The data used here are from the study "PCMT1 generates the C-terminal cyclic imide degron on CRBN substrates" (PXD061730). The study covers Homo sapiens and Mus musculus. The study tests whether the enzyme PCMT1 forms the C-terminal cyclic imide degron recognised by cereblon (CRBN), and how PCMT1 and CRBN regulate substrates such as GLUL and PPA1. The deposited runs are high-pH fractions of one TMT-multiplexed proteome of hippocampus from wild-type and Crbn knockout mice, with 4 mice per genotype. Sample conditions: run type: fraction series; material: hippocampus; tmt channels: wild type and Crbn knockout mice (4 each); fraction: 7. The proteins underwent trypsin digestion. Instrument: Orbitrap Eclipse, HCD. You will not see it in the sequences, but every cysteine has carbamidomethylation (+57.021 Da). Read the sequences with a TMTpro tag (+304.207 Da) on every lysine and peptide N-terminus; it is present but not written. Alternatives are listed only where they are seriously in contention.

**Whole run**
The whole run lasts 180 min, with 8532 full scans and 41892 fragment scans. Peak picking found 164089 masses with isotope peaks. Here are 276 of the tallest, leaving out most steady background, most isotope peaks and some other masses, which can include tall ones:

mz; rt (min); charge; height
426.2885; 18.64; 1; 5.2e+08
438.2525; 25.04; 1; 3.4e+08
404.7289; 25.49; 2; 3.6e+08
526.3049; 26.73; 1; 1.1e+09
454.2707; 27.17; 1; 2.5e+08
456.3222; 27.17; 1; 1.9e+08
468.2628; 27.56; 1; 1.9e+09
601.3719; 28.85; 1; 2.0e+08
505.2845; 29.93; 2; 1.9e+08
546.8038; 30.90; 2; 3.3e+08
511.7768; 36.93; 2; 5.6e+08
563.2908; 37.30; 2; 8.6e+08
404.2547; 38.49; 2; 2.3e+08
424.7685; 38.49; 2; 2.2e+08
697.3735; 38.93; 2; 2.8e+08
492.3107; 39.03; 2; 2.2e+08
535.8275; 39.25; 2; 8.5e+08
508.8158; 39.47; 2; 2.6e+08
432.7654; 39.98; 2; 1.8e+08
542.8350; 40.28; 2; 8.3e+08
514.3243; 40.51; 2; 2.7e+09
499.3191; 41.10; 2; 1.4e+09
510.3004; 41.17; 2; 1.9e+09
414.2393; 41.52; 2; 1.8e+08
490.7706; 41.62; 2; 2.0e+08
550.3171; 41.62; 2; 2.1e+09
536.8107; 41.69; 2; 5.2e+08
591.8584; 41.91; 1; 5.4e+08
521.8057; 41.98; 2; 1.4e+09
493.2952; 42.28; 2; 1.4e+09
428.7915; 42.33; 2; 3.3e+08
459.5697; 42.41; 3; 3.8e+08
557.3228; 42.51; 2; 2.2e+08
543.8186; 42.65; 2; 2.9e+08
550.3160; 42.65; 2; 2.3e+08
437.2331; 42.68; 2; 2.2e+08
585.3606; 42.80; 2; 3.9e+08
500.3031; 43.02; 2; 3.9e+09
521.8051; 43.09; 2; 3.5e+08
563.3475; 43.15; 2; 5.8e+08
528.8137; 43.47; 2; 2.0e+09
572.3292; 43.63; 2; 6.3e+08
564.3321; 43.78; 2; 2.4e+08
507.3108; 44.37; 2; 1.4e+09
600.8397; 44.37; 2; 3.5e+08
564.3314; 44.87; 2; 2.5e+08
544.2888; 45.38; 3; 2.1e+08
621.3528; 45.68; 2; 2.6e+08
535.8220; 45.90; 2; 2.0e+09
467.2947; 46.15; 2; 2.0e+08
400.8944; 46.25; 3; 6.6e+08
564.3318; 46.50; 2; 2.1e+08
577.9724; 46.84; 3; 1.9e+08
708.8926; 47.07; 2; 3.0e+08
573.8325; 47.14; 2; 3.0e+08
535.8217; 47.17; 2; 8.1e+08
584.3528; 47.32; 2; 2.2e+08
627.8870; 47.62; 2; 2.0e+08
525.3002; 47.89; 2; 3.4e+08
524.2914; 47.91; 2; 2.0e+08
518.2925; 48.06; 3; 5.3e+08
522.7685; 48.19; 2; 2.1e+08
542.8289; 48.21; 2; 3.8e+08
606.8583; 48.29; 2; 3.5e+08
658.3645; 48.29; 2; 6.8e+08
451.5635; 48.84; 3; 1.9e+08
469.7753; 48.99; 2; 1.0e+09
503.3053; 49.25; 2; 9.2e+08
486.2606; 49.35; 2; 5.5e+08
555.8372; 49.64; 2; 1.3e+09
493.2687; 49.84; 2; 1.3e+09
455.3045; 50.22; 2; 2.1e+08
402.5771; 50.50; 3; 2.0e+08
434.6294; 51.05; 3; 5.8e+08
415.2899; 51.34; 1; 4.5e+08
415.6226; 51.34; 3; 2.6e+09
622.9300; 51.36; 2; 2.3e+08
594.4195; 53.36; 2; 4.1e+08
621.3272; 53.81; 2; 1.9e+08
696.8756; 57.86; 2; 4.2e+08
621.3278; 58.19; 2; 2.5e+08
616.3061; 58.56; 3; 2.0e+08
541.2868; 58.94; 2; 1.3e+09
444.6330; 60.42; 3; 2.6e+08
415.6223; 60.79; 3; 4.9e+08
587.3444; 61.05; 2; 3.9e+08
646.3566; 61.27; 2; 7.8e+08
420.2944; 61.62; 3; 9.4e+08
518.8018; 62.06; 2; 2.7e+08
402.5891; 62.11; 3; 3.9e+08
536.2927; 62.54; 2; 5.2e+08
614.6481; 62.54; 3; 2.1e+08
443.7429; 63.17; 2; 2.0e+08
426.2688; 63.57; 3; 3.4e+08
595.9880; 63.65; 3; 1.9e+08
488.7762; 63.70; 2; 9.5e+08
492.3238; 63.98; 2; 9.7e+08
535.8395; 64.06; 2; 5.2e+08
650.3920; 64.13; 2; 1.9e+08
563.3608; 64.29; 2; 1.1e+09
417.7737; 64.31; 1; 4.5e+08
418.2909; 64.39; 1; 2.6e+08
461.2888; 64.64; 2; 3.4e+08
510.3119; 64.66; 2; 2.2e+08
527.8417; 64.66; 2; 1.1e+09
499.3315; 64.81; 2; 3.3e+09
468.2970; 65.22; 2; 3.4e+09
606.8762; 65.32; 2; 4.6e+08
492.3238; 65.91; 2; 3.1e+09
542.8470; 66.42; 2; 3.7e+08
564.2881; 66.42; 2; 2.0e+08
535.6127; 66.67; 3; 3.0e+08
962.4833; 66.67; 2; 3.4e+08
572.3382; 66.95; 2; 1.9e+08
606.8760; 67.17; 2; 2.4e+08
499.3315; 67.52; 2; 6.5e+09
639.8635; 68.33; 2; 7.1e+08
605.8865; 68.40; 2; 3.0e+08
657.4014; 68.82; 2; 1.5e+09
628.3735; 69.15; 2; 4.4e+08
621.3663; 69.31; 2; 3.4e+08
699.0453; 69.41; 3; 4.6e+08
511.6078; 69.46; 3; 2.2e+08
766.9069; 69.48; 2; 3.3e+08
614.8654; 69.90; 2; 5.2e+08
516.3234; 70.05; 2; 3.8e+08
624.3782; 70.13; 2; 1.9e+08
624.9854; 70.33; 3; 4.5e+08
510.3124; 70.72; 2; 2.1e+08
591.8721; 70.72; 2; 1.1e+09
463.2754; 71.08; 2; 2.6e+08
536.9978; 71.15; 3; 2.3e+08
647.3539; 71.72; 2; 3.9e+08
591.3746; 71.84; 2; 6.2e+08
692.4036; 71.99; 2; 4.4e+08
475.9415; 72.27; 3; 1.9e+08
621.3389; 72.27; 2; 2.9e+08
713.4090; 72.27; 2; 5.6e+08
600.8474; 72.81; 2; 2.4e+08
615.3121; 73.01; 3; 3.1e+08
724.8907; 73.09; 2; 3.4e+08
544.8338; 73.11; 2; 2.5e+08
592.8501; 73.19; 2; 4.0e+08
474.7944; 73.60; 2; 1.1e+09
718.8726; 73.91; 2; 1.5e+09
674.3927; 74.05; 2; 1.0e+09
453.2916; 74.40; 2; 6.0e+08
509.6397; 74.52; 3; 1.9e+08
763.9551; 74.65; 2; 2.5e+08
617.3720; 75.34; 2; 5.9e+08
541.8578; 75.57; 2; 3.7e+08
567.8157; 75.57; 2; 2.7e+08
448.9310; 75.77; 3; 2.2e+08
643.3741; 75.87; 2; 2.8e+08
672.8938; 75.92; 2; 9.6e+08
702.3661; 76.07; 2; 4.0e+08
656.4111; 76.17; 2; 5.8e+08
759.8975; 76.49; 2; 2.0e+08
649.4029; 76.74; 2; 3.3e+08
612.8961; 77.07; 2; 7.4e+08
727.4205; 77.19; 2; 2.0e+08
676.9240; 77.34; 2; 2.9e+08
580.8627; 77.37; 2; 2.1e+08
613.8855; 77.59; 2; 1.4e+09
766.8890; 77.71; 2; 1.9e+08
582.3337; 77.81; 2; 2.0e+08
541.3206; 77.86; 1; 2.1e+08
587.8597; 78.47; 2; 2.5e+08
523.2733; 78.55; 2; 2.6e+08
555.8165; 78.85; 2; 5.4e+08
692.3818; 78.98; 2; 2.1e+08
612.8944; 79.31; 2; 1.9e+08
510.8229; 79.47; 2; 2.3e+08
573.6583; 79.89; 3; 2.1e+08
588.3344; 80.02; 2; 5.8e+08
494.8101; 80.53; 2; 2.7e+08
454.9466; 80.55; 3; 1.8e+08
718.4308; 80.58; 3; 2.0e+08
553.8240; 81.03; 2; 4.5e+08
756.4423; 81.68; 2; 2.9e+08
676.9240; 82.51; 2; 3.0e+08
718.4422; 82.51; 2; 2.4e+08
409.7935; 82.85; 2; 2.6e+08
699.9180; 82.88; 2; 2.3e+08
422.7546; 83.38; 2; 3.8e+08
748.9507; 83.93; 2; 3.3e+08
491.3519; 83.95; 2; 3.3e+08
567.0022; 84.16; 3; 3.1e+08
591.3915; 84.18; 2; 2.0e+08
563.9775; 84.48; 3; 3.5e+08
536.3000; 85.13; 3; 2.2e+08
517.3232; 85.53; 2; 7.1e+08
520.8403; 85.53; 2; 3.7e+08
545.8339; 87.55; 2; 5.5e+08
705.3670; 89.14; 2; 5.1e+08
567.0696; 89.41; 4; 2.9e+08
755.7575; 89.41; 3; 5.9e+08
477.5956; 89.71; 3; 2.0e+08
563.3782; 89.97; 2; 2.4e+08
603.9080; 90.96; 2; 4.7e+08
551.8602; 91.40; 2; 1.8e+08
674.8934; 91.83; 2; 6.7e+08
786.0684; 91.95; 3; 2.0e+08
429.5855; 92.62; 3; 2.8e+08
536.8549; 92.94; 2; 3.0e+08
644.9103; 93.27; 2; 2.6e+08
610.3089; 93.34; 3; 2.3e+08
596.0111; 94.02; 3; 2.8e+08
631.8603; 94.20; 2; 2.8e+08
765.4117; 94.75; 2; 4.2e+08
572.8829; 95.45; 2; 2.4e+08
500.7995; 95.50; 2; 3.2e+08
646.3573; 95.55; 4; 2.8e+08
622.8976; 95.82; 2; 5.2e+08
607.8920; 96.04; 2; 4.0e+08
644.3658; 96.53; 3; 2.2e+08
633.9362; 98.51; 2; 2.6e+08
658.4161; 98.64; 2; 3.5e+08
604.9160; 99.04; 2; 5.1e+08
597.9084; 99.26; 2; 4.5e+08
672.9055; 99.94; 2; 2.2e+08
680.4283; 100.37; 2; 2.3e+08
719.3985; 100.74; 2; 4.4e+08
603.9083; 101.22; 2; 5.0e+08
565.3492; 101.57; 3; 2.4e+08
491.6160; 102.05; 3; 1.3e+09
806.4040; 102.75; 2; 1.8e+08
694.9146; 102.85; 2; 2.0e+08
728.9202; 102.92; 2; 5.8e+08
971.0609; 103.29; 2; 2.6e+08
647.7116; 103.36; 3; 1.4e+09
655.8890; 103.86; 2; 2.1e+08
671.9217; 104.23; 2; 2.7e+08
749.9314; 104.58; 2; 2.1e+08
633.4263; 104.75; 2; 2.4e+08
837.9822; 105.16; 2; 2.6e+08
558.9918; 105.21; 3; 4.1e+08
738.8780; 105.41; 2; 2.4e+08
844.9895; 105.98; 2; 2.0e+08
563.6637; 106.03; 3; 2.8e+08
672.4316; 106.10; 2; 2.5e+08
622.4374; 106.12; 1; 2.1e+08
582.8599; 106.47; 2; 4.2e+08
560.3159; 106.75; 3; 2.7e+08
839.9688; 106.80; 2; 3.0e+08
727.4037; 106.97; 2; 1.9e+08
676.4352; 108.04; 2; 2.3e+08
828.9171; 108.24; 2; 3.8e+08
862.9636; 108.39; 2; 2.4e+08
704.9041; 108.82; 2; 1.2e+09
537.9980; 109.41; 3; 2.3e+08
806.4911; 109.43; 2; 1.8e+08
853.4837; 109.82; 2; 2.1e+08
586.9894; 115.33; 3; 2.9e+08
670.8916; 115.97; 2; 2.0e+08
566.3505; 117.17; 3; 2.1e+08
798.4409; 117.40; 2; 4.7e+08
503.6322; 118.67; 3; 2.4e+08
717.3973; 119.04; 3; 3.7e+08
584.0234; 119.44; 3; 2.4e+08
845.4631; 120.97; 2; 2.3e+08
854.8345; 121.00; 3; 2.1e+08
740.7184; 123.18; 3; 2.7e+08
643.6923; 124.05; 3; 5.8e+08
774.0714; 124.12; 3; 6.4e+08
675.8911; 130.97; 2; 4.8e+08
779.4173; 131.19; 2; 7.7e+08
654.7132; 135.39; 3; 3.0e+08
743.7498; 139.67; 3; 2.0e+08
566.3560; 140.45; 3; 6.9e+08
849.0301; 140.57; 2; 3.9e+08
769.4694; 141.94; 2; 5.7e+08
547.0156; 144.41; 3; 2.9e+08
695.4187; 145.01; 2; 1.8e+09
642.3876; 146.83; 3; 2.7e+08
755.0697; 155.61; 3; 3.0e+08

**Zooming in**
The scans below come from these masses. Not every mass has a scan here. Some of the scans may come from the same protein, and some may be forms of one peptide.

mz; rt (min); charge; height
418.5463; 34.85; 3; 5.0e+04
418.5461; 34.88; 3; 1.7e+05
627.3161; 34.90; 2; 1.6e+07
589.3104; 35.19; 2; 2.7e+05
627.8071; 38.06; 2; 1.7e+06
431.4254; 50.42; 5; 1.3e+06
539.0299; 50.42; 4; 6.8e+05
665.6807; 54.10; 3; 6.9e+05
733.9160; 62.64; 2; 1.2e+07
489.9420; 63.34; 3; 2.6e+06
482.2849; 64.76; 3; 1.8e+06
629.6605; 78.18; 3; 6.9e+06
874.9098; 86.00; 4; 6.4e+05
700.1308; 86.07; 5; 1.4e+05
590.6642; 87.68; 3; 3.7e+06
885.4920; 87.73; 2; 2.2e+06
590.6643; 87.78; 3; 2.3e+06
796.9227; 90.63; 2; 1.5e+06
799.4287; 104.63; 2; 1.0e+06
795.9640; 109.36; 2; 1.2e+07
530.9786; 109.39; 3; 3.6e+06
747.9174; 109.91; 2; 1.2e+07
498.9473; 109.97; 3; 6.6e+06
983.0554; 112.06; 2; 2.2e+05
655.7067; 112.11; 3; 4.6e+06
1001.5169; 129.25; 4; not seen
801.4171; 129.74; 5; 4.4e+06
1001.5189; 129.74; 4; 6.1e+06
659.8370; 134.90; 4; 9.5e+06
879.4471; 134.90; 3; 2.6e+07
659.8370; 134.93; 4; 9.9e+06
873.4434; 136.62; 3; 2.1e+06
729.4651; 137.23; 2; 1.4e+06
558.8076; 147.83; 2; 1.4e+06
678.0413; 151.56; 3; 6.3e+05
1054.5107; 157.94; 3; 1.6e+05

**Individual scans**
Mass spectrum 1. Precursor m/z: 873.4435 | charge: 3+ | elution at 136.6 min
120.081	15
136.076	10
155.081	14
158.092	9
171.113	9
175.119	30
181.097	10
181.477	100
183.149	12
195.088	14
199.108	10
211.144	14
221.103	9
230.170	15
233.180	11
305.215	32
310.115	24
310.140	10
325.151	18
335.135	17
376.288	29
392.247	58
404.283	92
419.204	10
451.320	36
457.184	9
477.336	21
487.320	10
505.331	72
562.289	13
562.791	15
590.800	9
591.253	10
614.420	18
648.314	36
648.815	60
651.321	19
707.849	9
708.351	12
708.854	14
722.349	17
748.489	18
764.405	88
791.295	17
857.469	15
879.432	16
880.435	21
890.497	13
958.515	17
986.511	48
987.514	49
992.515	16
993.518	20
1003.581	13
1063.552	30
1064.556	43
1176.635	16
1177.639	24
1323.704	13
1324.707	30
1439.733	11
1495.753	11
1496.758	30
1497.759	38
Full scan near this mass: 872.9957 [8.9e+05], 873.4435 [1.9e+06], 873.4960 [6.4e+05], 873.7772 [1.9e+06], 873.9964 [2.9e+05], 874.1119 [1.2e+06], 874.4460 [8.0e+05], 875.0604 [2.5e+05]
Plausible peptides:
#1 SIPDGT[-18.0106]EHGDFLALDLGGTNFR - 0.55
#2 SIPD[-18.0106]GTEHGDFLALDLGGTNFR - 0.25
#3 SIPDGTE[-18.0106]HGDFLALDLGGTNFR - 0.05
Peak identities, taking the likeliest candidate: y7+ at 764.405, b2+ at 505.331, b1+ at 392.247, b7+ M+1 at 987.514, b7+ at 986.511, b10++ at 648.314, cleaved tag at 305.215, y1+ at 175.119, y10+ at 1063.552, int HGD at 310.115, a2+ at 477.336, y9+ M+1 at 993.518, y6+ at 651.321, a7+ at 958.515, y9+ at 992.515, y11+ at 1176.635, y8+ at 879.432, b8++ M+1 at 562.791, imm. F at 120.081, b6+ at 857.469, b8++ at 562.289, y12+ at 1323.704, y14+ at 1495.753, b2-H2O+ at 487.320, y3-NH3+ at 419.204, y1-NH3+ at 158.092, b9++ at 590.800, int HGDF at 457.184

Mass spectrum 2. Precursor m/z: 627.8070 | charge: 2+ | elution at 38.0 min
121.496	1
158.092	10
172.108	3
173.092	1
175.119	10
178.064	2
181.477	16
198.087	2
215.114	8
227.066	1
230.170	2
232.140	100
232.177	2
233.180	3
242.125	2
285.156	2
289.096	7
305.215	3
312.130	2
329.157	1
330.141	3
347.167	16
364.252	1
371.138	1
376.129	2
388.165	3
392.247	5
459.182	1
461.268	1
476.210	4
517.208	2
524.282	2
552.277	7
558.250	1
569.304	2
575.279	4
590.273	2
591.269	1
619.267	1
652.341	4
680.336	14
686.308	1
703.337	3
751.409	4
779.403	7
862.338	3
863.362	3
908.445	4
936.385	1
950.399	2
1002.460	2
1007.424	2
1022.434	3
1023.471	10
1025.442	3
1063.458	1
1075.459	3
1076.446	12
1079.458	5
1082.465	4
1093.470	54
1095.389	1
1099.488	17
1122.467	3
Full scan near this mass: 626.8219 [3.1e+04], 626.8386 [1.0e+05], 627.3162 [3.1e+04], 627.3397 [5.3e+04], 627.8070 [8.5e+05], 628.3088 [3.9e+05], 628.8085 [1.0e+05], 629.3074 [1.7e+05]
Plausible peptides:
#1 SCQVEN[+0.9840]GR - 0.99
Peak identities: y2+ at 232.140, y3+ at 347.167, b3+ at 680.336, y1+ at 175.119, y1-NH3+ at 158.092, b6+ at 1023.471, y2-NH3+ at 215.114, b2+ at 552.277, b4+ at 779.403, int CQ at 289.096, b1+ at 392.247, a3+ at 652.341, b5+ at 908.445, a4+ at 751.409, y5+ at 575.279, y4+ at 476.210, y6+ at 703.337, cleaved tag at 305.215, y7+ at 863.362, y3-NH3+ at 330.141, int CQV at 388.165, int CQVE at 517.208, a2+ at 524.282, a1+ at 364.252, y4-NH3+ at 459.182, y6-NH3+ at 686.308, y5-NH3+ at 558.250, y3-H2O+ at 329.157

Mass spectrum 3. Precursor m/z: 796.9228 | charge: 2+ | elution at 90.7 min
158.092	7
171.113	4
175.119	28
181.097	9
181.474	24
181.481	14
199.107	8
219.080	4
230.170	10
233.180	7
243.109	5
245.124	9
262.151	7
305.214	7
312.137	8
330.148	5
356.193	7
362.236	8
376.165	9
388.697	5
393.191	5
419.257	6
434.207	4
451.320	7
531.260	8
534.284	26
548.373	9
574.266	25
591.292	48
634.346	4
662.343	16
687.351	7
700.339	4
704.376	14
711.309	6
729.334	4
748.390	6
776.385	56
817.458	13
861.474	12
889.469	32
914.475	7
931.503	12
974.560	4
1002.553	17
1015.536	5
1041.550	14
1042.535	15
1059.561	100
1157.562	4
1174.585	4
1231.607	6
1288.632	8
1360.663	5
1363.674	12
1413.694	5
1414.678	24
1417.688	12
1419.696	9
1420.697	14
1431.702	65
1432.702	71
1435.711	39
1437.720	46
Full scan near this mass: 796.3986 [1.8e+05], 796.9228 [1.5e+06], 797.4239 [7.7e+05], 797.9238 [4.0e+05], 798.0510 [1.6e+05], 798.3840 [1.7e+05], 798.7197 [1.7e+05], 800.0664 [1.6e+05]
Plausible peptides:
#1 GGDQNLLPTMSR - 0.99
Peak identities: y9+ at 1059.561, b5+ at 776.385, y5+ at 591.292, b6+ at 889.469, y1+ at 175.119, b3+ at 534.284, y5-NH3+ at 574.266, b7+ at 1002.553, b4+ at 662.343, y9-NH3+ at 1042.535, y9-H2O+ at 1041.550, y6+ at 704.376, y7+ at 817.458, a6+ at 861.474, y8+ at 931.503, y2-NH3+ at 245.124, int PT-H2O at 181.097, y3-NH3+ at 376.165, int PTM-H2O at 312.137, b1+ at 362.236, int PT at 199.107, y1-NH3+ at 158.092, y2+ at 262.151, y8-NH3+ at 914.475, int QNL at 356.193, y6-NH3+ at 687.351, cleaved tag at 305.214, y11+ at 1231.607, a5+ at 748.390, b2+ at 419.257, y3+ at 393.191, int QN at 243.109, int PTM at 330.148, a7+ at 974.560, int PT-CO at 171.113, y10+ at 1174.585, a4+ at 634.346, y10-NH3+ at 1157.562, int MS at 219.080

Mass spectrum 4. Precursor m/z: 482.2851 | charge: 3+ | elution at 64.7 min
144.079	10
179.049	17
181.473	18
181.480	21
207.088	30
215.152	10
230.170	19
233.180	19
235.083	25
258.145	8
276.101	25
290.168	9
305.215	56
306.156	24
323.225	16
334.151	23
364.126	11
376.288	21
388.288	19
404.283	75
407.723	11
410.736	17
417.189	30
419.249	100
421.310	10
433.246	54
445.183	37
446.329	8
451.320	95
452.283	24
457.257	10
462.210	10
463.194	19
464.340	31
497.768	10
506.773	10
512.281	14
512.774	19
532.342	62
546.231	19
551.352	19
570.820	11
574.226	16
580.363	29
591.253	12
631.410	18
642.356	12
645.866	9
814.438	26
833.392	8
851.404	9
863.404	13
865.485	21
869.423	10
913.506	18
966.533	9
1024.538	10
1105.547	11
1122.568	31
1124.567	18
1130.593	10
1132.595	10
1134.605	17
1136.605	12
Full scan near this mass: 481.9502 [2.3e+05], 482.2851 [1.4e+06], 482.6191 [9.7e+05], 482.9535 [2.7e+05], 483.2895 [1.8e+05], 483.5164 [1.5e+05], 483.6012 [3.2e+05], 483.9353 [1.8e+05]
Plausible peptides:
#1 VQVN[-17.0265]HEK - 0.60
Peak identities: y1+ at 451.320, b1+ at 404.283, b2+ at 532.342, cleaved tag at 305.215, b5++ at 433.246, y2+ at 580.363, y4+ at 814.438, int VN[-17.0265]H at 334.151, b5+ at 865.485, a1+ at 376.288, y6-NH3++ at 512.774, int VN[-17.0265]HE at 463.194, b3+ at 631.410, y5+ at 913.506, y6-H2O++ at 512.281, int N[-17.0265]HE at 364.126, y4++ at 407.723, y5++ at 457.257, int QVN[-17.0265]H at 462.210, y6-NH3+ at 1024.538, b6++ at 497.768

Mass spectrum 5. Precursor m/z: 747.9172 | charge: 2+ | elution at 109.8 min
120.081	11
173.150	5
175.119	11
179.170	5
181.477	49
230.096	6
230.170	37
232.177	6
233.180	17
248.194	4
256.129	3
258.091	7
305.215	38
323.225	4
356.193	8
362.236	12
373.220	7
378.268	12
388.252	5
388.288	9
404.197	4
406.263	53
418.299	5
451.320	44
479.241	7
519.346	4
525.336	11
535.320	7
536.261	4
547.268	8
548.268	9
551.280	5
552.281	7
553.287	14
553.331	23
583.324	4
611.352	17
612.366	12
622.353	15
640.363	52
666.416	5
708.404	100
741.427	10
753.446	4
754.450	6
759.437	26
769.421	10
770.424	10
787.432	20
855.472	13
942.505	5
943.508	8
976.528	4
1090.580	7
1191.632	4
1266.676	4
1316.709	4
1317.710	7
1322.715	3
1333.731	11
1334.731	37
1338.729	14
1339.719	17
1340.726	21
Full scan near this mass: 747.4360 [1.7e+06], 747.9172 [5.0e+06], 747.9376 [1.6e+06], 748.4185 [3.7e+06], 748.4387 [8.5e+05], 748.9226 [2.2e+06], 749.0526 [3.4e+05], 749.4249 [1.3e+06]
Plausible peptides:
#1 TFSFPCK - 0.99
Peak identities: y3+ at 708.404, b1+ at 406.263, b3+ at 640.363, y1+ at 451.320, cleaved tag at 305.215, a4+ at 759.437, b2+ at 553.331, b4+ at 787.432, y2+ at 611.352, b3-H2O+ at 622.353, y4+ at 855.472, a1+ at 378.268, a3+ at 612.366, a2+ at 525.336, imm. F at 120.081, b4-H2O+ at 769.421, b2-H2O+ at 535.320, int PC at 258.091, int PC-CO at 230.096, y5+ at 942.505

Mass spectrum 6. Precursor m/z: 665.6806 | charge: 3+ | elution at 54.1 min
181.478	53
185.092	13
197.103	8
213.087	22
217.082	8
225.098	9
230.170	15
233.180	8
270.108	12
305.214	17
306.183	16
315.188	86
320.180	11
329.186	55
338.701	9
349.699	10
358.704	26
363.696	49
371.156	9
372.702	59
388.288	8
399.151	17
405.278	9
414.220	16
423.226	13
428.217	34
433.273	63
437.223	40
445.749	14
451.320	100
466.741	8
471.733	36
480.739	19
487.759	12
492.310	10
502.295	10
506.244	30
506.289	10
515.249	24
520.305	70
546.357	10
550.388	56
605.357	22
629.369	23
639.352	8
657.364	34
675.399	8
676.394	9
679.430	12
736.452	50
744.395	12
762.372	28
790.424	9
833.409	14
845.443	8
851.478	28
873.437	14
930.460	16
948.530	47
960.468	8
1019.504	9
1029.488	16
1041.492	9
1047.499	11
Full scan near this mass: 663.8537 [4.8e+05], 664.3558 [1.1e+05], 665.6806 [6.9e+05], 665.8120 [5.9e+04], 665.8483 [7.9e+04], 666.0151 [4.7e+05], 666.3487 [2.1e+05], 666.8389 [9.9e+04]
Plausible peptides:
#1 QSHSESSPDGEVK - 0.99
Peak identities: y1+ at 451.320, b2+ at 520.305, b1+ at 433.273, b4++ at 372.702, y2+ at 550.388, b3++ at 329.186, y4+ at 736.452, b4-H2O++ at 363.696, y6+ at 948.530, b5++ at 437.223, b6-H2O++ at 471.733, b5-H2O++ at 428.217, b3+ at 657.364, y5+ at 851.478, b7-H2O++ at 515.249, a3+ at 629.369, int PD at 213.087, b6++ at 480.739, cleaved tag at 305.214, int PDGE at 399.151, b7-H2O+ at 1029.488, b5+ at 873.437, int SP at 185.092, int PDG at 270.108, b4+ at 744.395, y3+ at 679.430, b3-H2O++ at 320.180, b7+ at 1047.499, a2+ at 492.310, b2-H2O+ at 502.295, a1+ at 405.278, int SH at 225.098, a7+ at 1019.504, int SH-CO at 197.103, int SE at 217.082, b3-H2O+ at 639.352, b6+ at 960.468, a5+ at 845.443

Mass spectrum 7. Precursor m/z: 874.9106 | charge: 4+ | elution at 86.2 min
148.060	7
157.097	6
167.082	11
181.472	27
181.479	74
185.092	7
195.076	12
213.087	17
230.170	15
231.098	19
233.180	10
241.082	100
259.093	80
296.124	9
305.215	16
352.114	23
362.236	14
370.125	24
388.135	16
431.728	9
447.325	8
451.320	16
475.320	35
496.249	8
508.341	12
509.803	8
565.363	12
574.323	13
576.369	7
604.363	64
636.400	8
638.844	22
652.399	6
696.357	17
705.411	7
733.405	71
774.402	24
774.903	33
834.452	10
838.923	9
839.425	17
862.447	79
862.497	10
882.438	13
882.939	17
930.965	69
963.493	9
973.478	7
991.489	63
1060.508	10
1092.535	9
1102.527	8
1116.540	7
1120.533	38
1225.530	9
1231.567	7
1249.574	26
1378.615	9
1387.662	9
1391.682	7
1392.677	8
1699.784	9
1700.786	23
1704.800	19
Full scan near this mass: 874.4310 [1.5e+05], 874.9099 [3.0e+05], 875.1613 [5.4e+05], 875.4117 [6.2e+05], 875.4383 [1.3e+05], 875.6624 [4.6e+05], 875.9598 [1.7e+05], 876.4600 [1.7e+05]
Plausible peptides:
#1 GLEEEEEEEEEPSEGVDEERPEAGGK - 0.99
Peak identities: int EE-H2O at 241.082, int EE at 259.093, b5+ at 862.447, b4+ at 733.405, y15++ at 930.965, b3+ at 604.363, b6+ at 991.489, b7+ at 1120.533, b2+ at 475.320, y12++ M+1 at 774.903, b8+ at 1249.574, int EEE-H2O at 370.125, y12++ at 774.402, y9++ at 638.844, int EE-CO at 231.098, y10++ at 696.357, y13++ M+1 at 839.425, y14++ M+1 at 882.939, int EEE at 388.135, y1+ at 451.320, cleaved tag at 305.215, b1+ at 362.236, y8++ at 574.323, y14++ at 882.438, y3+ at 565.363, y2+ at 508.341, int PS-H2O at 167.082, a5+ at 834.452, y6+ at 862.497, b9+ at 1378.615, y13++ at 838.923, a6+ at 963.493, a7+ at 1092.535, y4+ at 636.400, y7++ at 509.803, a2+ at 447.325, b7-H2O+ at 1102.527, a4+ at 705.411, int PS at 185.092, a3+ at 576.369, b8-H2O+ at 1231.567, b6-H2O+ at 973.478, int GV at 157.097

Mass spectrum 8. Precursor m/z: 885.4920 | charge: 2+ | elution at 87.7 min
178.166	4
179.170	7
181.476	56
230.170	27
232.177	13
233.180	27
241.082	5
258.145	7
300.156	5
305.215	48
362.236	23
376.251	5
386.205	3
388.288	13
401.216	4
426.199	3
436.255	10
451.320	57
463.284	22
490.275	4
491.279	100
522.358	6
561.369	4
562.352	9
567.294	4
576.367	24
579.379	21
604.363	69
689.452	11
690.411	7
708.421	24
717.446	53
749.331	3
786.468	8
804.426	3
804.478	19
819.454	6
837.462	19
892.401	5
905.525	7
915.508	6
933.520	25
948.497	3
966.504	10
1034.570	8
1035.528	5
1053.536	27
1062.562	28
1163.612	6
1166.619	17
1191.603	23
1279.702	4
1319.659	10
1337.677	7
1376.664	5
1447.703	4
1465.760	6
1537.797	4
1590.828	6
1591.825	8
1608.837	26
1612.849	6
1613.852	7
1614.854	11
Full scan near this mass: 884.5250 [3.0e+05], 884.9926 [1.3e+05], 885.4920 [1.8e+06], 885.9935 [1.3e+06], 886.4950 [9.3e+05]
Plausible peptides:
#1 GEILSEEEQK - 0.99
Peak identities: b2+ at 491.279, b3+ at 604.363, y1+ at 451.320, b4+ at 717.446, cleaved tag at 305.215, b7+ at 1062.562, y6+ at 1053.536, b6+ at 933.520, a3+ at 576.367, y3+ at 708.421, b8+ at 1191.603, b1+ at 362.236, a2+ at 463.284, y2+ at 579.379, y4+ at 837.462, b5+ at 804.478, y7+ at 1166.619, a4+ at 689.452, y5+ at 966.504, b9+ at 1319.659, y2-NH3+ at 562.352, b5-H2O+ at 786.468, a7+ at 1034.570, a6+ at 905.525, y3-H2O+ at 690.411, y4-H2O+ at 819.454, a8+ at 1163.612, b6-H2O+ at 915.508, y6-H2O+ at 1035.528, y8+ at 1279.702, y2-H2O+ at 561.369, y5-H2O+ at 948.497

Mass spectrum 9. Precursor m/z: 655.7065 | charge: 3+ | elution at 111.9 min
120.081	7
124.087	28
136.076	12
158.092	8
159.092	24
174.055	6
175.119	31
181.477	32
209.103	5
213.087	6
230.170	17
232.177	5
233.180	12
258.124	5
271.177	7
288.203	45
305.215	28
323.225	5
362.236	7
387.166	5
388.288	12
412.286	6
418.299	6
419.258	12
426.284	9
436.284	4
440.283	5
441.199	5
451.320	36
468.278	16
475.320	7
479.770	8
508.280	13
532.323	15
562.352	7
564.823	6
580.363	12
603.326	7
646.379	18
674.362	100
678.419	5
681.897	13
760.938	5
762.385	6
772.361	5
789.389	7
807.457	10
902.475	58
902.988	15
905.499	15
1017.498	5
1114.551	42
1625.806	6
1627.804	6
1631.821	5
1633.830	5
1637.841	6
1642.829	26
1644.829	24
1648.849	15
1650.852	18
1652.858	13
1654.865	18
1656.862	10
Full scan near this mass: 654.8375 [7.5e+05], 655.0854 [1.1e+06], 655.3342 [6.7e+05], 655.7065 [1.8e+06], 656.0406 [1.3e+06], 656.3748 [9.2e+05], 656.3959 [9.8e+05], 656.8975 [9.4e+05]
Plausible peptides:
#1 NKPDIDAWELR - 0.99
Peak identities: y5+ at 674.362, y7+ at 902.475, y2+ at 288.203, y9+ at 1114.551, y1+ at 175.119, cleaved tag at 305.215, imm. W at 159.092, b6++ at 646.379, b4++ at 532.323, b7++ at 681.897, b1+ at 419.258, b2++ at 426.284, y1-NH3+ at 158.092, y4+ at 603.326, y2-NH3+ at 271.177, y6+ at 789.389, int PD at 213.087, int PDID at 441.199, int AWE at 387.166, int AW at 258.124, y8+ at 1017.498, y6-NH3+ at 772.361

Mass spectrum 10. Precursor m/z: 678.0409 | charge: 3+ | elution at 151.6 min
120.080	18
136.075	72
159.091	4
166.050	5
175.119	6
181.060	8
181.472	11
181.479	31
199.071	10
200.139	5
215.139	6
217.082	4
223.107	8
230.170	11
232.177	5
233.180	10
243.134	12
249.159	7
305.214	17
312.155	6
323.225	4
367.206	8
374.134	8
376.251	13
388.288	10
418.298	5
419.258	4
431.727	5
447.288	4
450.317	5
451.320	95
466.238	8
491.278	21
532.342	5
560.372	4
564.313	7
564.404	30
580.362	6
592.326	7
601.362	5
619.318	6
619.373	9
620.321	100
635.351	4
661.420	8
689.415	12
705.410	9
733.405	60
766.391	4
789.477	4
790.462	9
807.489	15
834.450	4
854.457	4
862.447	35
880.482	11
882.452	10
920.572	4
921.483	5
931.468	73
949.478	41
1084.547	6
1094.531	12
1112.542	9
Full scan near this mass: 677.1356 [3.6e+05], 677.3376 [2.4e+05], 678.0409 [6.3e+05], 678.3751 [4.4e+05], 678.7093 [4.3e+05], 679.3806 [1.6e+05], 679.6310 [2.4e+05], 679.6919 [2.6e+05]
Plausible peptides:
#1 ADEIESYLENLK - 0.99
Peak identities: b3+ at 620.321, y1+ at 451.320, b6-H2O+ at 931.468, imm. Y at 136.075, b4+ at 733.405, b6+ at 949.478, b5+ at 862.447, y2+ at 564.404, b2+ at 491.278, cleaved tag at 305.214, y4+ at 807.489, b1+ at 376.251, b7-H2O+ at 1094.531, int EI at 243.134, int ES-H2O at 199.071, y4-NH3+ at 790.462, a4+ at 705.410, b7+ at 1112.542, y3-NH3+ at 661.420, a3+ at 592.326, int EI-CO at 215.139, a7+ at 1084.547, a6+ at 921.483, y5+ at 920.572, y4-H2O+ at 789.477, a5+ at 834.450, int ES at 217.082

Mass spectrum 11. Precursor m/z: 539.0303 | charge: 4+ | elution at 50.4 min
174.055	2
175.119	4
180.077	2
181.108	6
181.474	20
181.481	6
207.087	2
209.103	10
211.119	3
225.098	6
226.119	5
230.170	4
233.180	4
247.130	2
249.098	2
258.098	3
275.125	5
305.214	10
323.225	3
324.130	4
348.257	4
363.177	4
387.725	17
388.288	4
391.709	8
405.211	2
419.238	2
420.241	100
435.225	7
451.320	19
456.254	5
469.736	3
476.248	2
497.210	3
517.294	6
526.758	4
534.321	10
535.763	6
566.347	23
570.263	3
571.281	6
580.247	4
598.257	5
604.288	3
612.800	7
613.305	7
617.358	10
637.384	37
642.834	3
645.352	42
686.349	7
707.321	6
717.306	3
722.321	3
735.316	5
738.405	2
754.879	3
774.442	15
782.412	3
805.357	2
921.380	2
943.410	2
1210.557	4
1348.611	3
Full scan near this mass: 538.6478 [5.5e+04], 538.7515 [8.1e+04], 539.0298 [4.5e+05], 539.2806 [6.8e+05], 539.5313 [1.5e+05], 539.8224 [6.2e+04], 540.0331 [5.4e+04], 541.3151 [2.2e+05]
Plausible peptides:
#1 DPQHSSNATHHADK - 0.99
Peak identities: b1+ at 420.241, b3+ at 645.352, y3+ at 637.384, y2+ at 566.347, y1+ at 451.320, y4++ at 387.725, y4+ at 774.442, a3+ at 617.358, cleaved tag at 305.214, int HA at 209.103, b4++ at 391.709, b9-H2O++ M+1 at 613.305, b5++ at 435.225, y10++ at 686.349, b9-H2O++ at 612.800, int HA-CO at 181.108, b8++ at 571.281, int HS at 225.098, b7++ at 535.763, b2+ at 517.294, int PQ at 226.119, int HH at 275.125, y5++ at 456.254, b7-H2O++ at 526.758, int HAD at 324.130, int PQH at 363.177, y9++ at 642.834, y11++ at 754.879, b4+ at 782.412, b6-H2O++ at 469.736, int HH-CO at 247.130, int HS-H2O at 207.087

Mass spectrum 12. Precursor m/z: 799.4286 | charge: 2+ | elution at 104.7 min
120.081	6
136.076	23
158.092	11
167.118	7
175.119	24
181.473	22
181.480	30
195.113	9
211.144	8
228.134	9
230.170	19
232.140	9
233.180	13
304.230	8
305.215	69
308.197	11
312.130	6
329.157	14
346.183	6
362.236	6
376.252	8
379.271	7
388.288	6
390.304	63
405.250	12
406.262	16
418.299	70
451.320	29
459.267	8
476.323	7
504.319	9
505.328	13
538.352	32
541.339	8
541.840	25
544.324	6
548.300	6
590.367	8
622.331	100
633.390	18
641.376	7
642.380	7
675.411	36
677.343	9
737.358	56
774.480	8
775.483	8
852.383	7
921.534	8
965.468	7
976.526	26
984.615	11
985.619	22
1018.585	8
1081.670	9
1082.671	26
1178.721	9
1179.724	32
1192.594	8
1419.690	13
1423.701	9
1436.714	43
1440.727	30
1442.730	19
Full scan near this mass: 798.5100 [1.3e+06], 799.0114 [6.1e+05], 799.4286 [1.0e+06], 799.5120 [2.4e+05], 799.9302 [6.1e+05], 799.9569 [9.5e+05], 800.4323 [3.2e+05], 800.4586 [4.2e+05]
Plausible peptides:
#1 TVQLDDYLNGR - 0.99
Peak identities: y5+ at 622.331, cleaved tag at 305.215, y6+ at 737.358, b6+ at 976.526, y1+ at 175.119, imm. Y at 136.076, b3+ at 633.390, b1+ at 406.262, y3-NH3+ at 329.157, b2+ at 505.328, y1-NH3+ at 158.092, y2+ at 232.140, y10+ at 1192.594, y4+ at 459.267, y8+ at 965.468, y7+ at 852.383, y3+ at 346.183

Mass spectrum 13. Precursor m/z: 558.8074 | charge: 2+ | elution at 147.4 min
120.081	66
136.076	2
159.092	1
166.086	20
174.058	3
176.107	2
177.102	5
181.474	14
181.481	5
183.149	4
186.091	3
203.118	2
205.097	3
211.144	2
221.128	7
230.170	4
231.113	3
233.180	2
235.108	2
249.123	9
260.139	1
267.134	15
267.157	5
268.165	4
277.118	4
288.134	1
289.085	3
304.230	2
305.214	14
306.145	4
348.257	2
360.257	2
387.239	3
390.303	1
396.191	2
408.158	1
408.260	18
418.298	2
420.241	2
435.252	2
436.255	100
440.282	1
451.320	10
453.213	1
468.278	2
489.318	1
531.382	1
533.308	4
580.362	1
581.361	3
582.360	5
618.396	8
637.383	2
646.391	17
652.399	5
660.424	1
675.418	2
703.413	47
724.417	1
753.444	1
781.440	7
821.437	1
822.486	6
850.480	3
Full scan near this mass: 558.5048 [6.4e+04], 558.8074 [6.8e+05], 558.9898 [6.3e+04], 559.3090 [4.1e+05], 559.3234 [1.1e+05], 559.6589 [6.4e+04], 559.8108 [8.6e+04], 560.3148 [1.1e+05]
Plausible peptides:
#1 MPLGFTF - 0.98
Peak identities: b1+ at 436.255, imm. F at 120.081, b4+ at 703.413, y1+ at 166.086, a1+ at 408.260, b3+ at 646.391, y2+ at 267.134, cleaved tag at 305.214, y2-H2O+ at 249.123, a3+ at 618.396, a5+ at 822.486, int GF-CO at 177.102, int PLG at 268.165, int GFT at 306.145, b2+ at 533.308, int PL-CO at 183.149, b5+ at 850.480, int GF at 205.097, a4+ at 675.418, y3-H2O+ at 396.191, int PL at 211.144, y4-H2O+ at 453.213, int GFT-H2O at 288.134

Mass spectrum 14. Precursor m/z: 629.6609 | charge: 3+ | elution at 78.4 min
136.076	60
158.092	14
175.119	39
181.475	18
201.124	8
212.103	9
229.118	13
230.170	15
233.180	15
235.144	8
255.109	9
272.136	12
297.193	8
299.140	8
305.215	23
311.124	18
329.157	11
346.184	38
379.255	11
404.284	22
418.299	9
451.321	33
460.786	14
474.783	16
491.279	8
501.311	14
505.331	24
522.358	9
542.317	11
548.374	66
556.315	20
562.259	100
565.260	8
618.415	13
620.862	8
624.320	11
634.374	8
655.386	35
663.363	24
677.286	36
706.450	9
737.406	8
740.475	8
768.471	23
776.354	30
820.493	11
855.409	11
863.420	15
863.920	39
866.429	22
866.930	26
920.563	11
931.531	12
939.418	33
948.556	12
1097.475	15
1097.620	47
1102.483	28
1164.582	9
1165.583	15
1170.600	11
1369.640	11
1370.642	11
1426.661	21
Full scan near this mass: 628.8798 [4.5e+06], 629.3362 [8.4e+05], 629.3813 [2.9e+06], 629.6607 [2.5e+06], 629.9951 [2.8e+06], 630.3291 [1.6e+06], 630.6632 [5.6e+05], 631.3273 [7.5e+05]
Plausible peptides:
#1 RGPGLYYVDSEGNR - 0.99
Peak identities: y5+ at 562.259, imm. Y at 136.076, y1+ at 175.119, y3+ at 346.184, y6+ at 677.286, b4-NH3+ at 655.386, y8+ at 939.418, y7+ at 776.354, y9+ at 1102.483, b9++ at 663.363, b5-NH3+ at 768.471, cleaved tag at 305.215, y13+ at 1426.661, b7++ at 556.315, b6++ at 474.783, b2-NH3+ at 501.311, y1-NH3+ at 158.092, b6-NH3+ at 931.531, y2-NH3+ at 272.136, b6+ at 948.556, y3-NH3+ at 329.157, y12+ at 1369.640, y12+ M+1 at 1370.642, a6+ at 920.563, int GPG at 212.103

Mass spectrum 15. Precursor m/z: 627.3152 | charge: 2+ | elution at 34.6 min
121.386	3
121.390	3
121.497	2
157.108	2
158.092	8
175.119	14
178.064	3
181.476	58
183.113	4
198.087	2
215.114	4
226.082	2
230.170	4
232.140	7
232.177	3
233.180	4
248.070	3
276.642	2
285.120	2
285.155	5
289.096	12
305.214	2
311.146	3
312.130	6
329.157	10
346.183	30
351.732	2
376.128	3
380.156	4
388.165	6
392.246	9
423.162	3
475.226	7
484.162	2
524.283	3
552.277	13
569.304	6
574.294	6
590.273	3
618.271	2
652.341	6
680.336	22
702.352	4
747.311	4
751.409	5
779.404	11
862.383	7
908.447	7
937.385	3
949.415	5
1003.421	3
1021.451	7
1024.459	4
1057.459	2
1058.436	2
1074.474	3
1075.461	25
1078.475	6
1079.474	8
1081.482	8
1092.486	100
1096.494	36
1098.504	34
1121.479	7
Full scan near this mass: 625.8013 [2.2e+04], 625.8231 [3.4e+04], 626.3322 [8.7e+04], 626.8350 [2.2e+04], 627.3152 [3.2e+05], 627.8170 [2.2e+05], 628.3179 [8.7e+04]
Relative to scan 2, the neutral mass is about 0.98 Da lighter. The peaks in common include that scan's b1+, b2+, b3+, b4+, b5+, y1+ and y2+. Moved by the same mass: that scan's y3+ to 346.183, y4+ to 475.226, y5+ to 574.294, y6+ to 702.352, y7+ to 862.383.
Plausible peptides:
#1 SCQVENGR - 0.99
Peak identities: y3+ at 346.183, b3+ at 680.336, y1+ at 175.119, b2+ at 552.277, b4+ at 779.404, y3-NH3+ at 329.157, b1+ at 392.246, y1-NH3+ at 158.092, y7+ at 862.383, y4+ at 475.226, b5+ at 908.447, y2+ at 232.140, int CQV at 388.165, a3+ at 652.341, y5+ at 574.294, a4+ at 751.409, y6+ at 702.352, y2-NH3+ at 215.114, a2+ at 524.283, cleaved tag at 305.214, y1-H2O+ at 157.108

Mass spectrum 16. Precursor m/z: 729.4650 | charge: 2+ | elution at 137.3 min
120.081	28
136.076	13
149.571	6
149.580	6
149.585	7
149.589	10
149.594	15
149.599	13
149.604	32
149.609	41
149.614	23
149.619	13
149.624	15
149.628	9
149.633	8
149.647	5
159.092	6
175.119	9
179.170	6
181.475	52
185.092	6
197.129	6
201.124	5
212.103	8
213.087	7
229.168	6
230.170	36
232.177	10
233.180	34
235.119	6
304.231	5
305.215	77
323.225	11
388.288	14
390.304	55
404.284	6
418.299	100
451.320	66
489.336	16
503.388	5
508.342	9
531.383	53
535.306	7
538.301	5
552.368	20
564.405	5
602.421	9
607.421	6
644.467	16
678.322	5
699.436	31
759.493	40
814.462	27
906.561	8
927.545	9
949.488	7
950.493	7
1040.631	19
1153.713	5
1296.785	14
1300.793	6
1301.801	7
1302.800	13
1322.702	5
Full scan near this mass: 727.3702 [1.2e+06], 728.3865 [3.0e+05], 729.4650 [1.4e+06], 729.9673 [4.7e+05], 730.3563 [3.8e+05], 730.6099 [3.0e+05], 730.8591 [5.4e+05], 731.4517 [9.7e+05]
Plausible peptides:
#1 ILIDFTK - 0.99
Peak identities: b1+ at 418.299, cleaved tag at 305.215, y1+ at 451.320, a1+ at 390.304, b2+ at 531.383, b4+ at 759.493, y3+ at 699.436, imm. F at 120.081, y4+ at 814.462, y2+ at 552.368, y6+ at 1040.631, b3+ at 644.467, y5+ at 927.545, b5+ at 906.561, a2+ at 503.388

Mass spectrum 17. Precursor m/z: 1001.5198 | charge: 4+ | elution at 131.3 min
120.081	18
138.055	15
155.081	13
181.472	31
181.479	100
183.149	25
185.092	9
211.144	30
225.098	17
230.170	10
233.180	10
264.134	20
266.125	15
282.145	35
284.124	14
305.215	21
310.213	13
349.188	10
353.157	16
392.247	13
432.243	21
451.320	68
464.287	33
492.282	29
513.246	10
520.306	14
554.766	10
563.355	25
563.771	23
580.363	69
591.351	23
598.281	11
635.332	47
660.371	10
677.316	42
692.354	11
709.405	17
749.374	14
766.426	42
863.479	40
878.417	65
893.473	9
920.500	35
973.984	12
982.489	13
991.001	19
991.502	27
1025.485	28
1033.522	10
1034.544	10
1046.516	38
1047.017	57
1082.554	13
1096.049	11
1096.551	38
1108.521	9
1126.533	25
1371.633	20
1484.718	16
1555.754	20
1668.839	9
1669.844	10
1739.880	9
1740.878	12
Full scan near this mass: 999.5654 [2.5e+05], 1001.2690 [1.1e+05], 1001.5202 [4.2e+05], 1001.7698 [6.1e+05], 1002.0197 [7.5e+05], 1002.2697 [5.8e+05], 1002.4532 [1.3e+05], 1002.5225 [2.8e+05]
Plausible peptides:
#1 SQDGGEFTSTGLALASHQVPPSPLVSTNGPGEEK - 0.99
Peak identities: y2+ at 580.363, y1+ at 451.320, b6+ at 878.417, b18++ M+1 at 1047.017, b3+ at 635.332, y4+ at 766.426, y5+ at 863.479, b18++ at 1046.516, y6+ at 920.500, int PPS at 282.145, int PL at 211.144, int PPSPL at 492.282, b7+ at 1025.485, int PL-CO at 183.149, b8+ at 1126.533, int PPSPLV at 591.351, y5++ at 432.243, cleaved tag at 305.215, int PPS-H2O at 264.134, b13+ at 1555.754, b11+ at 1371.633, imm. F at 120.081, y3+ at 709.405, int SH at 225.098, b12+ at 1484.718, int SHQ at 353.157, int HQ at 266.125, b5+ at 749.374, int PGE at 284.124, b2+ at 520.306, b1+ at 392.247, int GP at 155.081, int PLV at 310.213, b17++ at 982.489, b15+ M+1 at 1740.878, b4+ at 692.354, b19++ at 1096.049, b14+ M+1 at 1669.844, y7+ at 1034.544, b14+ at 1668.839, b8-H2O+ at 1108.521, b15+ at 1739.880, int PS at 185.092

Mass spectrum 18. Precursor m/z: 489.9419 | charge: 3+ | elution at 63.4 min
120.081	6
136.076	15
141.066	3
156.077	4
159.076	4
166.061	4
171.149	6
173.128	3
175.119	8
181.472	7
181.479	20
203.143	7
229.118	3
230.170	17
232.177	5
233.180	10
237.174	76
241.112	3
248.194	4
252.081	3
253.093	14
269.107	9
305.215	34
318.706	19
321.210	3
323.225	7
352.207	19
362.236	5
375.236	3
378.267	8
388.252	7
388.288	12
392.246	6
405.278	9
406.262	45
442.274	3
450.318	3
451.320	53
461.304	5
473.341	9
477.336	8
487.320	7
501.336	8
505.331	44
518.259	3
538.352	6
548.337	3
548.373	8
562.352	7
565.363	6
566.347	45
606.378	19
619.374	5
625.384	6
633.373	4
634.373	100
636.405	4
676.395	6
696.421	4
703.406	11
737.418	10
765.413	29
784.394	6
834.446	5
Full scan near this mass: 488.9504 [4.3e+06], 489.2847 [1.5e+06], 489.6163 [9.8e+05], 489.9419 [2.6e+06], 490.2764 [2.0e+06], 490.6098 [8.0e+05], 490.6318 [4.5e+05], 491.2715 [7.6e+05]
Plausible peptides:
#1 TVEMHN[+0.9840]K - 0.99
Peak identities: b3+ at 634.373, y1+ at 451.320, y2+ at 566.347, b1+ at 406.262, b2+ at 505.331, cleaved tag at 305.215, b4+ at 765.413, y3++ at 352.207, a3+ at 606.378, int HN[+0.9840] at 253.093, y3+ at 703.406, a4+ at 737.418, int MH at 269.107, a2+ at 477.336, a1+ at 378.267, b2-H2O+ at 487.320, y4+ at 834.446, y2-H2O+ at 548.337, int VE at 229.118, int MH-CO at 241.112

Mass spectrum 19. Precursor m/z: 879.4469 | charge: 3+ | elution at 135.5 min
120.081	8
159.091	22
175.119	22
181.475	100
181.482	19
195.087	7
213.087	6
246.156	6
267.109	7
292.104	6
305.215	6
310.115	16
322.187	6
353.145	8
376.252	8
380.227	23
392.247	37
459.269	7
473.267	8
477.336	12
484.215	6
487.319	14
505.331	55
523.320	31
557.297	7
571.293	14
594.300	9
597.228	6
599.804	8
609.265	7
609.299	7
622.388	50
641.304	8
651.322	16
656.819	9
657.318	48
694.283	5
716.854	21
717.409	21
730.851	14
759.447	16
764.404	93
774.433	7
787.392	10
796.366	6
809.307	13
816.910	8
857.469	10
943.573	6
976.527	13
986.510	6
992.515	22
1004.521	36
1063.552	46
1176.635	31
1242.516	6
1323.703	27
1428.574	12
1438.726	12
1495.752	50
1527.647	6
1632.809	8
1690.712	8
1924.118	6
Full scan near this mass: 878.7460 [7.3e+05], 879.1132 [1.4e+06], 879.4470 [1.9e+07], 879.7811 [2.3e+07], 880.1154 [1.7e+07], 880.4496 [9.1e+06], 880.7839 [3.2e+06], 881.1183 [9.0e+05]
Plausible peptides:
#1 SIPDGTEHGDFLALDLGGTNFR - 0.99
Peak identities: y7+ at 764.404, b2+ at 505.331, y14+ at 1495.752, b10++ at 657.318, y10+ at 1063.552, b1+ at 392.247, b7+ at 1004.521, y11+ at 1176.635, y12+ at 1323.703, y9+ at 992.515, y1+ at 175.119, b4+ at 717.409, int HGD at 310.115, y6+ at 651.322, b8++ at 571.293, b11++ at 730.851, b2-H2O+ at 487.319, a7+ at 976.527, y13+ at 1438.726, a2+ at 477.336, b6-H2O+ at 857.469, b12++ at 787.392, y5+ at 594.300, y15++ at 816.910, imm. F at 120.081, b9++ at 599.804, y15+ at 1632.809, b5+ at 774.433, int EH at 267.109, int HG at 195.087, y2+ at 322.187, cleaved tag at 305.215, b7-H2O+ at 986.510, int PD at 213.087

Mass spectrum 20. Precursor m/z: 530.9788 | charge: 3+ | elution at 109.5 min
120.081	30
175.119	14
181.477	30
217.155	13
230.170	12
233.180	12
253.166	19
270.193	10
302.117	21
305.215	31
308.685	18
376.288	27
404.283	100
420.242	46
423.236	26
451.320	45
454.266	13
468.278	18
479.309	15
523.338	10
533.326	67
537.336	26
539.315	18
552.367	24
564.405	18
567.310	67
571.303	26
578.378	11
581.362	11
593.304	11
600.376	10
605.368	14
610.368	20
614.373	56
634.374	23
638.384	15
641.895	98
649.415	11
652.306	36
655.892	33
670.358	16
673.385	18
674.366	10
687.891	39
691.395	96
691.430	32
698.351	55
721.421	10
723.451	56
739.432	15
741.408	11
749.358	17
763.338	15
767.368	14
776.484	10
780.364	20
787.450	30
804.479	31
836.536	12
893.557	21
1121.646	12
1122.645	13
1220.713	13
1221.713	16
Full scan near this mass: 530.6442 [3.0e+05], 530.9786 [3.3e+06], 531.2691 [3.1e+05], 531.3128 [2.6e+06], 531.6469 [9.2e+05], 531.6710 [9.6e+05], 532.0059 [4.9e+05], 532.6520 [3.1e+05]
Plausible peptides:
#1 CAGSSLFLK - 0.90
Peak identities: y1+ at 451.320, cleaved tag at 305.215, imm. F at 120.081, y2+ at 564.405, b5-H2O+ at 749.358, b5+ at 767.368, b3+ at 593.304

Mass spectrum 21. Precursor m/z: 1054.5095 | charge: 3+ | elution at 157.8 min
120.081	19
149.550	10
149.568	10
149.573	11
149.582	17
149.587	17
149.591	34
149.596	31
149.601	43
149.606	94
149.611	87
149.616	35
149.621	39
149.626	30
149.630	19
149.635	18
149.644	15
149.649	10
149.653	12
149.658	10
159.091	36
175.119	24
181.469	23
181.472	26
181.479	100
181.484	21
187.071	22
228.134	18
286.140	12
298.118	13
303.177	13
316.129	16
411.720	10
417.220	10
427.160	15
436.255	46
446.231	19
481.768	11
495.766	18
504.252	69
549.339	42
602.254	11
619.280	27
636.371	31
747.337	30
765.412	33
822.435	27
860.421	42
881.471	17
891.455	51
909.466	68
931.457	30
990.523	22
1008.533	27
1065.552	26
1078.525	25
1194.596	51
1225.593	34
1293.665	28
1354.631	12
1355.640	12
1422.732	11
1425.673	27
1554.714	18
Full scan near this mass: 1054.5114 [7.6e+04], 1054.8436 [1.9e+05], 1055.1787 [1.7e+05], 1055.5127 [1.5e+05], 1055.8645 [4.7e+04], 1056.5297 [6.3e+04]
Plausible peptides:
#1 MLSEGSVGEVQWEAEFFALQDSNQR - 0.99
Peak identities: y4+ at 504.252, b6+ at 909.466, b9+ at 1194.596, b6-H2O+ at 891.455, b1+ at 436.255, y7+ at 860.421, b2+ at 549.339, imm. W at 159.091, y10+ at 1225.593, b4+ at 765.412, b3+ at 636.371, y6+ at 747.337, y8+ at 931.457, b10+ at 1293.665, b5+ at 822.435, y12+ at 1425.673, y5+ at 619.280, b7+ at 1008.533, b8+ at 1065.552, y9+ at 1078.525, y1+ at 175.119, b7-H2O+ at 990.523, int EG at 187.071, imm. F at 120.081, y13+ at 1554.714, int VQ at 228.134, a6+ at 881.471, int WE at 316.129, int WE-H2O at 298.118, y2+ at 303.177, y11+ M+1 at 1355.640, y11+ at 1354.631, int VGE at 286.140, y5-NH3+ at 602.254, y3+ at 417.220

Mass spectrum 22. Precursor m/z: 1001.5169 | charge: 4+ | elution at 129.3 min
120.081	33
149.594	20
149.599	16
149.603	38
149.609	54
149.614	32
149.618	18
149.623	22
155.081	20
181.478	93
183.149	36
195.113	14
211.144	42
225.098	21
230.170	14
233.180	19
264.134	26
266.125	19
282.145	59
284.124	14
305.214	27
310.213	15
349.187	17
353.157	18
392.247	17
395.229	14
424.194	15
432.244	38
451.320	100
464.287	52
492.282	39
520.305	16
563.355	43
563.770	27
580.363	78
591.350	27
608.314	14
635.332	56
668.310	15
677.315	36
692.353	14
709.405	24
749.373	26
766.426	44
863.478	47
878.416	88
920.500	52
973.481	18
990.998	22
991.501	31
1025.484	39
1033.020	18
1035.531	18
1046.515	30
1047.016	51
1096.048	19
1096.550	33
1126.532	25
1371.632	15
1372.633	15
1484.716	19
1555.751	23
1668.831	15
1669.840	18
The same precursor as scan 17, but 2 min earlier. Recurring here: that scan's b19++, y1+, y2+, y3+, y4+, y5+, y5++ and y6+.
Plausible peptides:
#1 SQDGGEFTSTGLALASHQVPPSPLVSTNGPGEEK - 0.99
Peak identities: y1+ at 451.320, b6+ at 878.416, y2+ at 580.363, int PPS at 282.145, b3+ at 635.332, y6+ at 920.500, b18++ M+1 at 1047.016, y5+ at 863.478, y4+ at 766.426, int PL at 211.144, int PPSPL at 492.282, b7+ at 1025.484, y5++ at 432.244, int PL-CO at 183.149, b19++ M+1 at 1096.550, imm. F at 120.081, b18++ at 1046.515, cleaved tag at 305.214, int PPSPLV at 591.350, b5+ at 749.373, int PPS-H2O at 264.134, b8+ at 1126.532, y3+ at 709.405, b13+ at 1555.751, int SH at 225.098, int GP at 155.081, b12+ at 1484.716, int HQ at 266.125, b19++ at 1096.048, b17-H2O++ at 973.481, b14+ M+1 at 1669.840, int SHQ at 353.157, b1+ at 392.247, b2+ at 520.305, b14+ at 1668.831, b11+ M+1 at 1372.633, int PLV at 310.213, b11+ at 1371.632, int ASHQ at 424.194, int PP at 195.113, b4+ at 692.353, int PSPL at 395.229, int PGE at 284.124

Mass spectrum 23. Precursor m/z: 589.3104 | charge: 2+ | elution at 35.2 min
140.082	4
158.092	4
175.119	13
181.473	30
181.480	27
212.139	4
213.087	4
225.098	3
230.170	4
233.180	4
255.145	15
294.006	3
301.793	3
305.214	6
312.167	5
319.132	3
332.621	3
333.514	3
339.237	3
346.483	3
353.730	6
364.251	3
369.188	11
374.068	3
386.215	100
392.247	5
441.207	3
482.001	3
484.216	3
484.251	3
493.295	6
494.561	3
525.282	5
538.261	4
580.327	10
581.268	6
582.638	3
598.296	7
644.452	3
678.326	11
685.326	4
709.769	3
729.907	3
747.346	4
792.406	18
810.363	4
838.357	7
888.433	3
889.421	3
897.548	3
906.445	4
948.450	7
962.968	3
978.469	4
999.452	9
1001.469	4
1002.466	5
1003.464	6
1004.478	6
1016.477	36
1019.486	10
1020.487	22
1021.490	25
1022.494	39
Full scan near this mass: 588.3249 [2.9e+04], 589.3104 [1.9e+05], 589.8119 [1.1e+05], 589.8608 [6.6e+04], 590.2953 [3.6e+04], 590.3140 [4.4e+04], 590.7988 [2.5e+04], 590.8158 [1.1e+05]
Plausible peptides:
#1 STSPDGGPR - 0.99
Peak identities: y4+ at 386.215, b5+ at 792.406, y2-NH3+ at 255.145, y1+ at 175.119, y4-NH3+ at 369.188, b3+ at 580.327, y6+ at 598.296, b2+ at 493.295, cleaved tag at 305.214, y6-NH3+ at 581.268, b1+ at 392.247, y3-NH3+ at 312.167, y7+ at 685.326, b7+ at 906.445, y1-NH3+ at 158.092, y5-NH3+ at 484.216, b7-H2O+ at 888.433, a1+ at 364.251

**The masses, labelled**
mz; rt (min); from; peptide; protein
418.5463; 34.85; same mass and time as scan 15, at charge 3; SCQVENGR; Mbnl1 (or a close relative)
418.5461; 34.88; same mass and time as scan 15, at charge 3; SCQVENGR; Mbnl1 (or a close relative)
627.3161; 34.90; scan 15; SCQVENGR; Mbnl1 (or a close relative)
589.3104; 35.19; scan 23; STSPDGGPR; Gigyf1
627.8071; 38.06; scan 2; SCQVEN[+0.9840]GR; Mbnl1 (or a close relative)
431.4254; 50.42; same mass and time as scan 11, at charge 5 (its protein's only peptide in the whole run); DPQHSSNATHHADK; Slc4a4 (rests on one peptide)
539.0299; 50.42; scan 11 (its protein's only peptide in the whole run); DPQHSSNATHHADK; Slc4a4 (rests on one peptide)
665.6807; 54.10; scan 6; QSHSESSPDGEVK; Srrm2
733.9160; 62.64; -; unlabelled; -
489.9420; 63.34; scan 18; TVEMHN[+0.9840]K; Hk1
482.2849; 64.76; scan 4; VQVN[-17.0265]HEK (uncertain); Hk1, if the peptide is right
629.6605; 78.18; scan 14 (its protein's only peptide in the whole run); RGPGLYYVDSEGNR; Psmb5 (rests on one peptide)
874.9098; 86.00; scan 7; GLEEEEEEEEEPSEGVDEERPEAGGK; Gigyf1
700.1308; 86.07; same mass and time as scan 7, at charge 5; GLEEEEEEEEEPSEGVDEERPEAGGK; Gigyf1
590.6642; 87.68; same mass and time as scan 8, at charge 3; GEILSEEEQK; Chkb
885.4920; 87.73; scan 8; GEILSEEEQK; Chkb
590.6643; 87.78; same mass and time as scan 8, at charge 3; GEILSEEEQK; Chkb
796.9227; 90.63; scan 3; GGDQNLLPTMSR; Gigyf1
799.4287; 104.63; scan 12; TVQLDDYLNGR; Gsn
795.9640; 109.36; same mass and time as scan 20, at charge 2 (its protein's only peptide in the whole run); CAGSSLFLK; Abca9 (or a close relative) (rests on one peptide)
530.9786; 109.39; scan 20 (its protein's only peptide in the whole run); CAGSSLFLK; Abca9 (or a close relative) (rests on one peptide)
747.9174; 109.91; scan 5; TFSFPCK; Hk1 (or a close relative)
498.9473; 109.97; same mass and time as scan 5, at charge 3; TFSFPCK; Hk1 (or a close relative)
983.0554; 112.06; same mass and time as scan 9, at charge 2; NKPDIDAWELR; Cox5a
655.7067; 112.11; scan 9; NKPDIDAWELR; Cox5a
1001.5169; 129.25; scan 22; SQDGGEFTSTGLALASHQVPPSPLVSTNGPGEEK; Homer3
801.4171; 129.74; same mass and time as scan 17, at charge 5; SQDGGEFTSTGLALASHQVPPSPLVSTNGPGEEK; Homer3
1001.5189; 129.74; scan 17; SQDGGEFTSTGLALASHQVPPSPLVSTNGPGEEK; Homer3
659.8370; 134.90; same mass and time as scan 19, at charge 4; SIPDGTEHGDFLALDLGGTNFR; Hk1
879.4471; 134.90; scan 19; SIPDGTEHGDFLALDLGGTNFR; Hk1
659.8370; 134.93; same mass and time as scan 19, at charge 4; SIPDGTEHGDFLALDLGGTNFR; Hk1
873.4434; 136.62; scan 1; SIPDGT[-18.0106]EHGDFLALDLGGTNFR (site uncertain); Hk1
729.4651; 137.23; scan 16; ILIDFTK; Hk1 (or a close relative)
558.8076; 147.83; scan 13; MPLGFTF; Hk1
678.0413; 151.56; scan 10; ADEIESYLENLK; Tmem87a
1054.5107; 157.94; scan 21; MLSEGSVGEVQWEAEFFALQDSNQR; Homer3

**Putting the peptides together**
- Scans 1, 5, 13, 16, 18 and 19: 5 peptides of Hexokinase-1 (Hk1, P17710). These scans cover residues 574-595, 608-614, 652-663 and 813-819 of its 974 residues. 2 of the peptides could also come from a close relative. Scan 4 may belong here too.
- Scans 3, 7 and 23: 3 peptides of GRB10-interacting GYF protein 1 (Gigyf1, Q99MR1). These scans cover residues 226-234, 331-356 and 620-631 of its 1044 residues.
- Scans 17, 21 and 22: 2 peptides of Homer protein homolog 3 (Homer3, Q99JP6). These scans cover residues 120-153 and 174-198 of its 356 residues.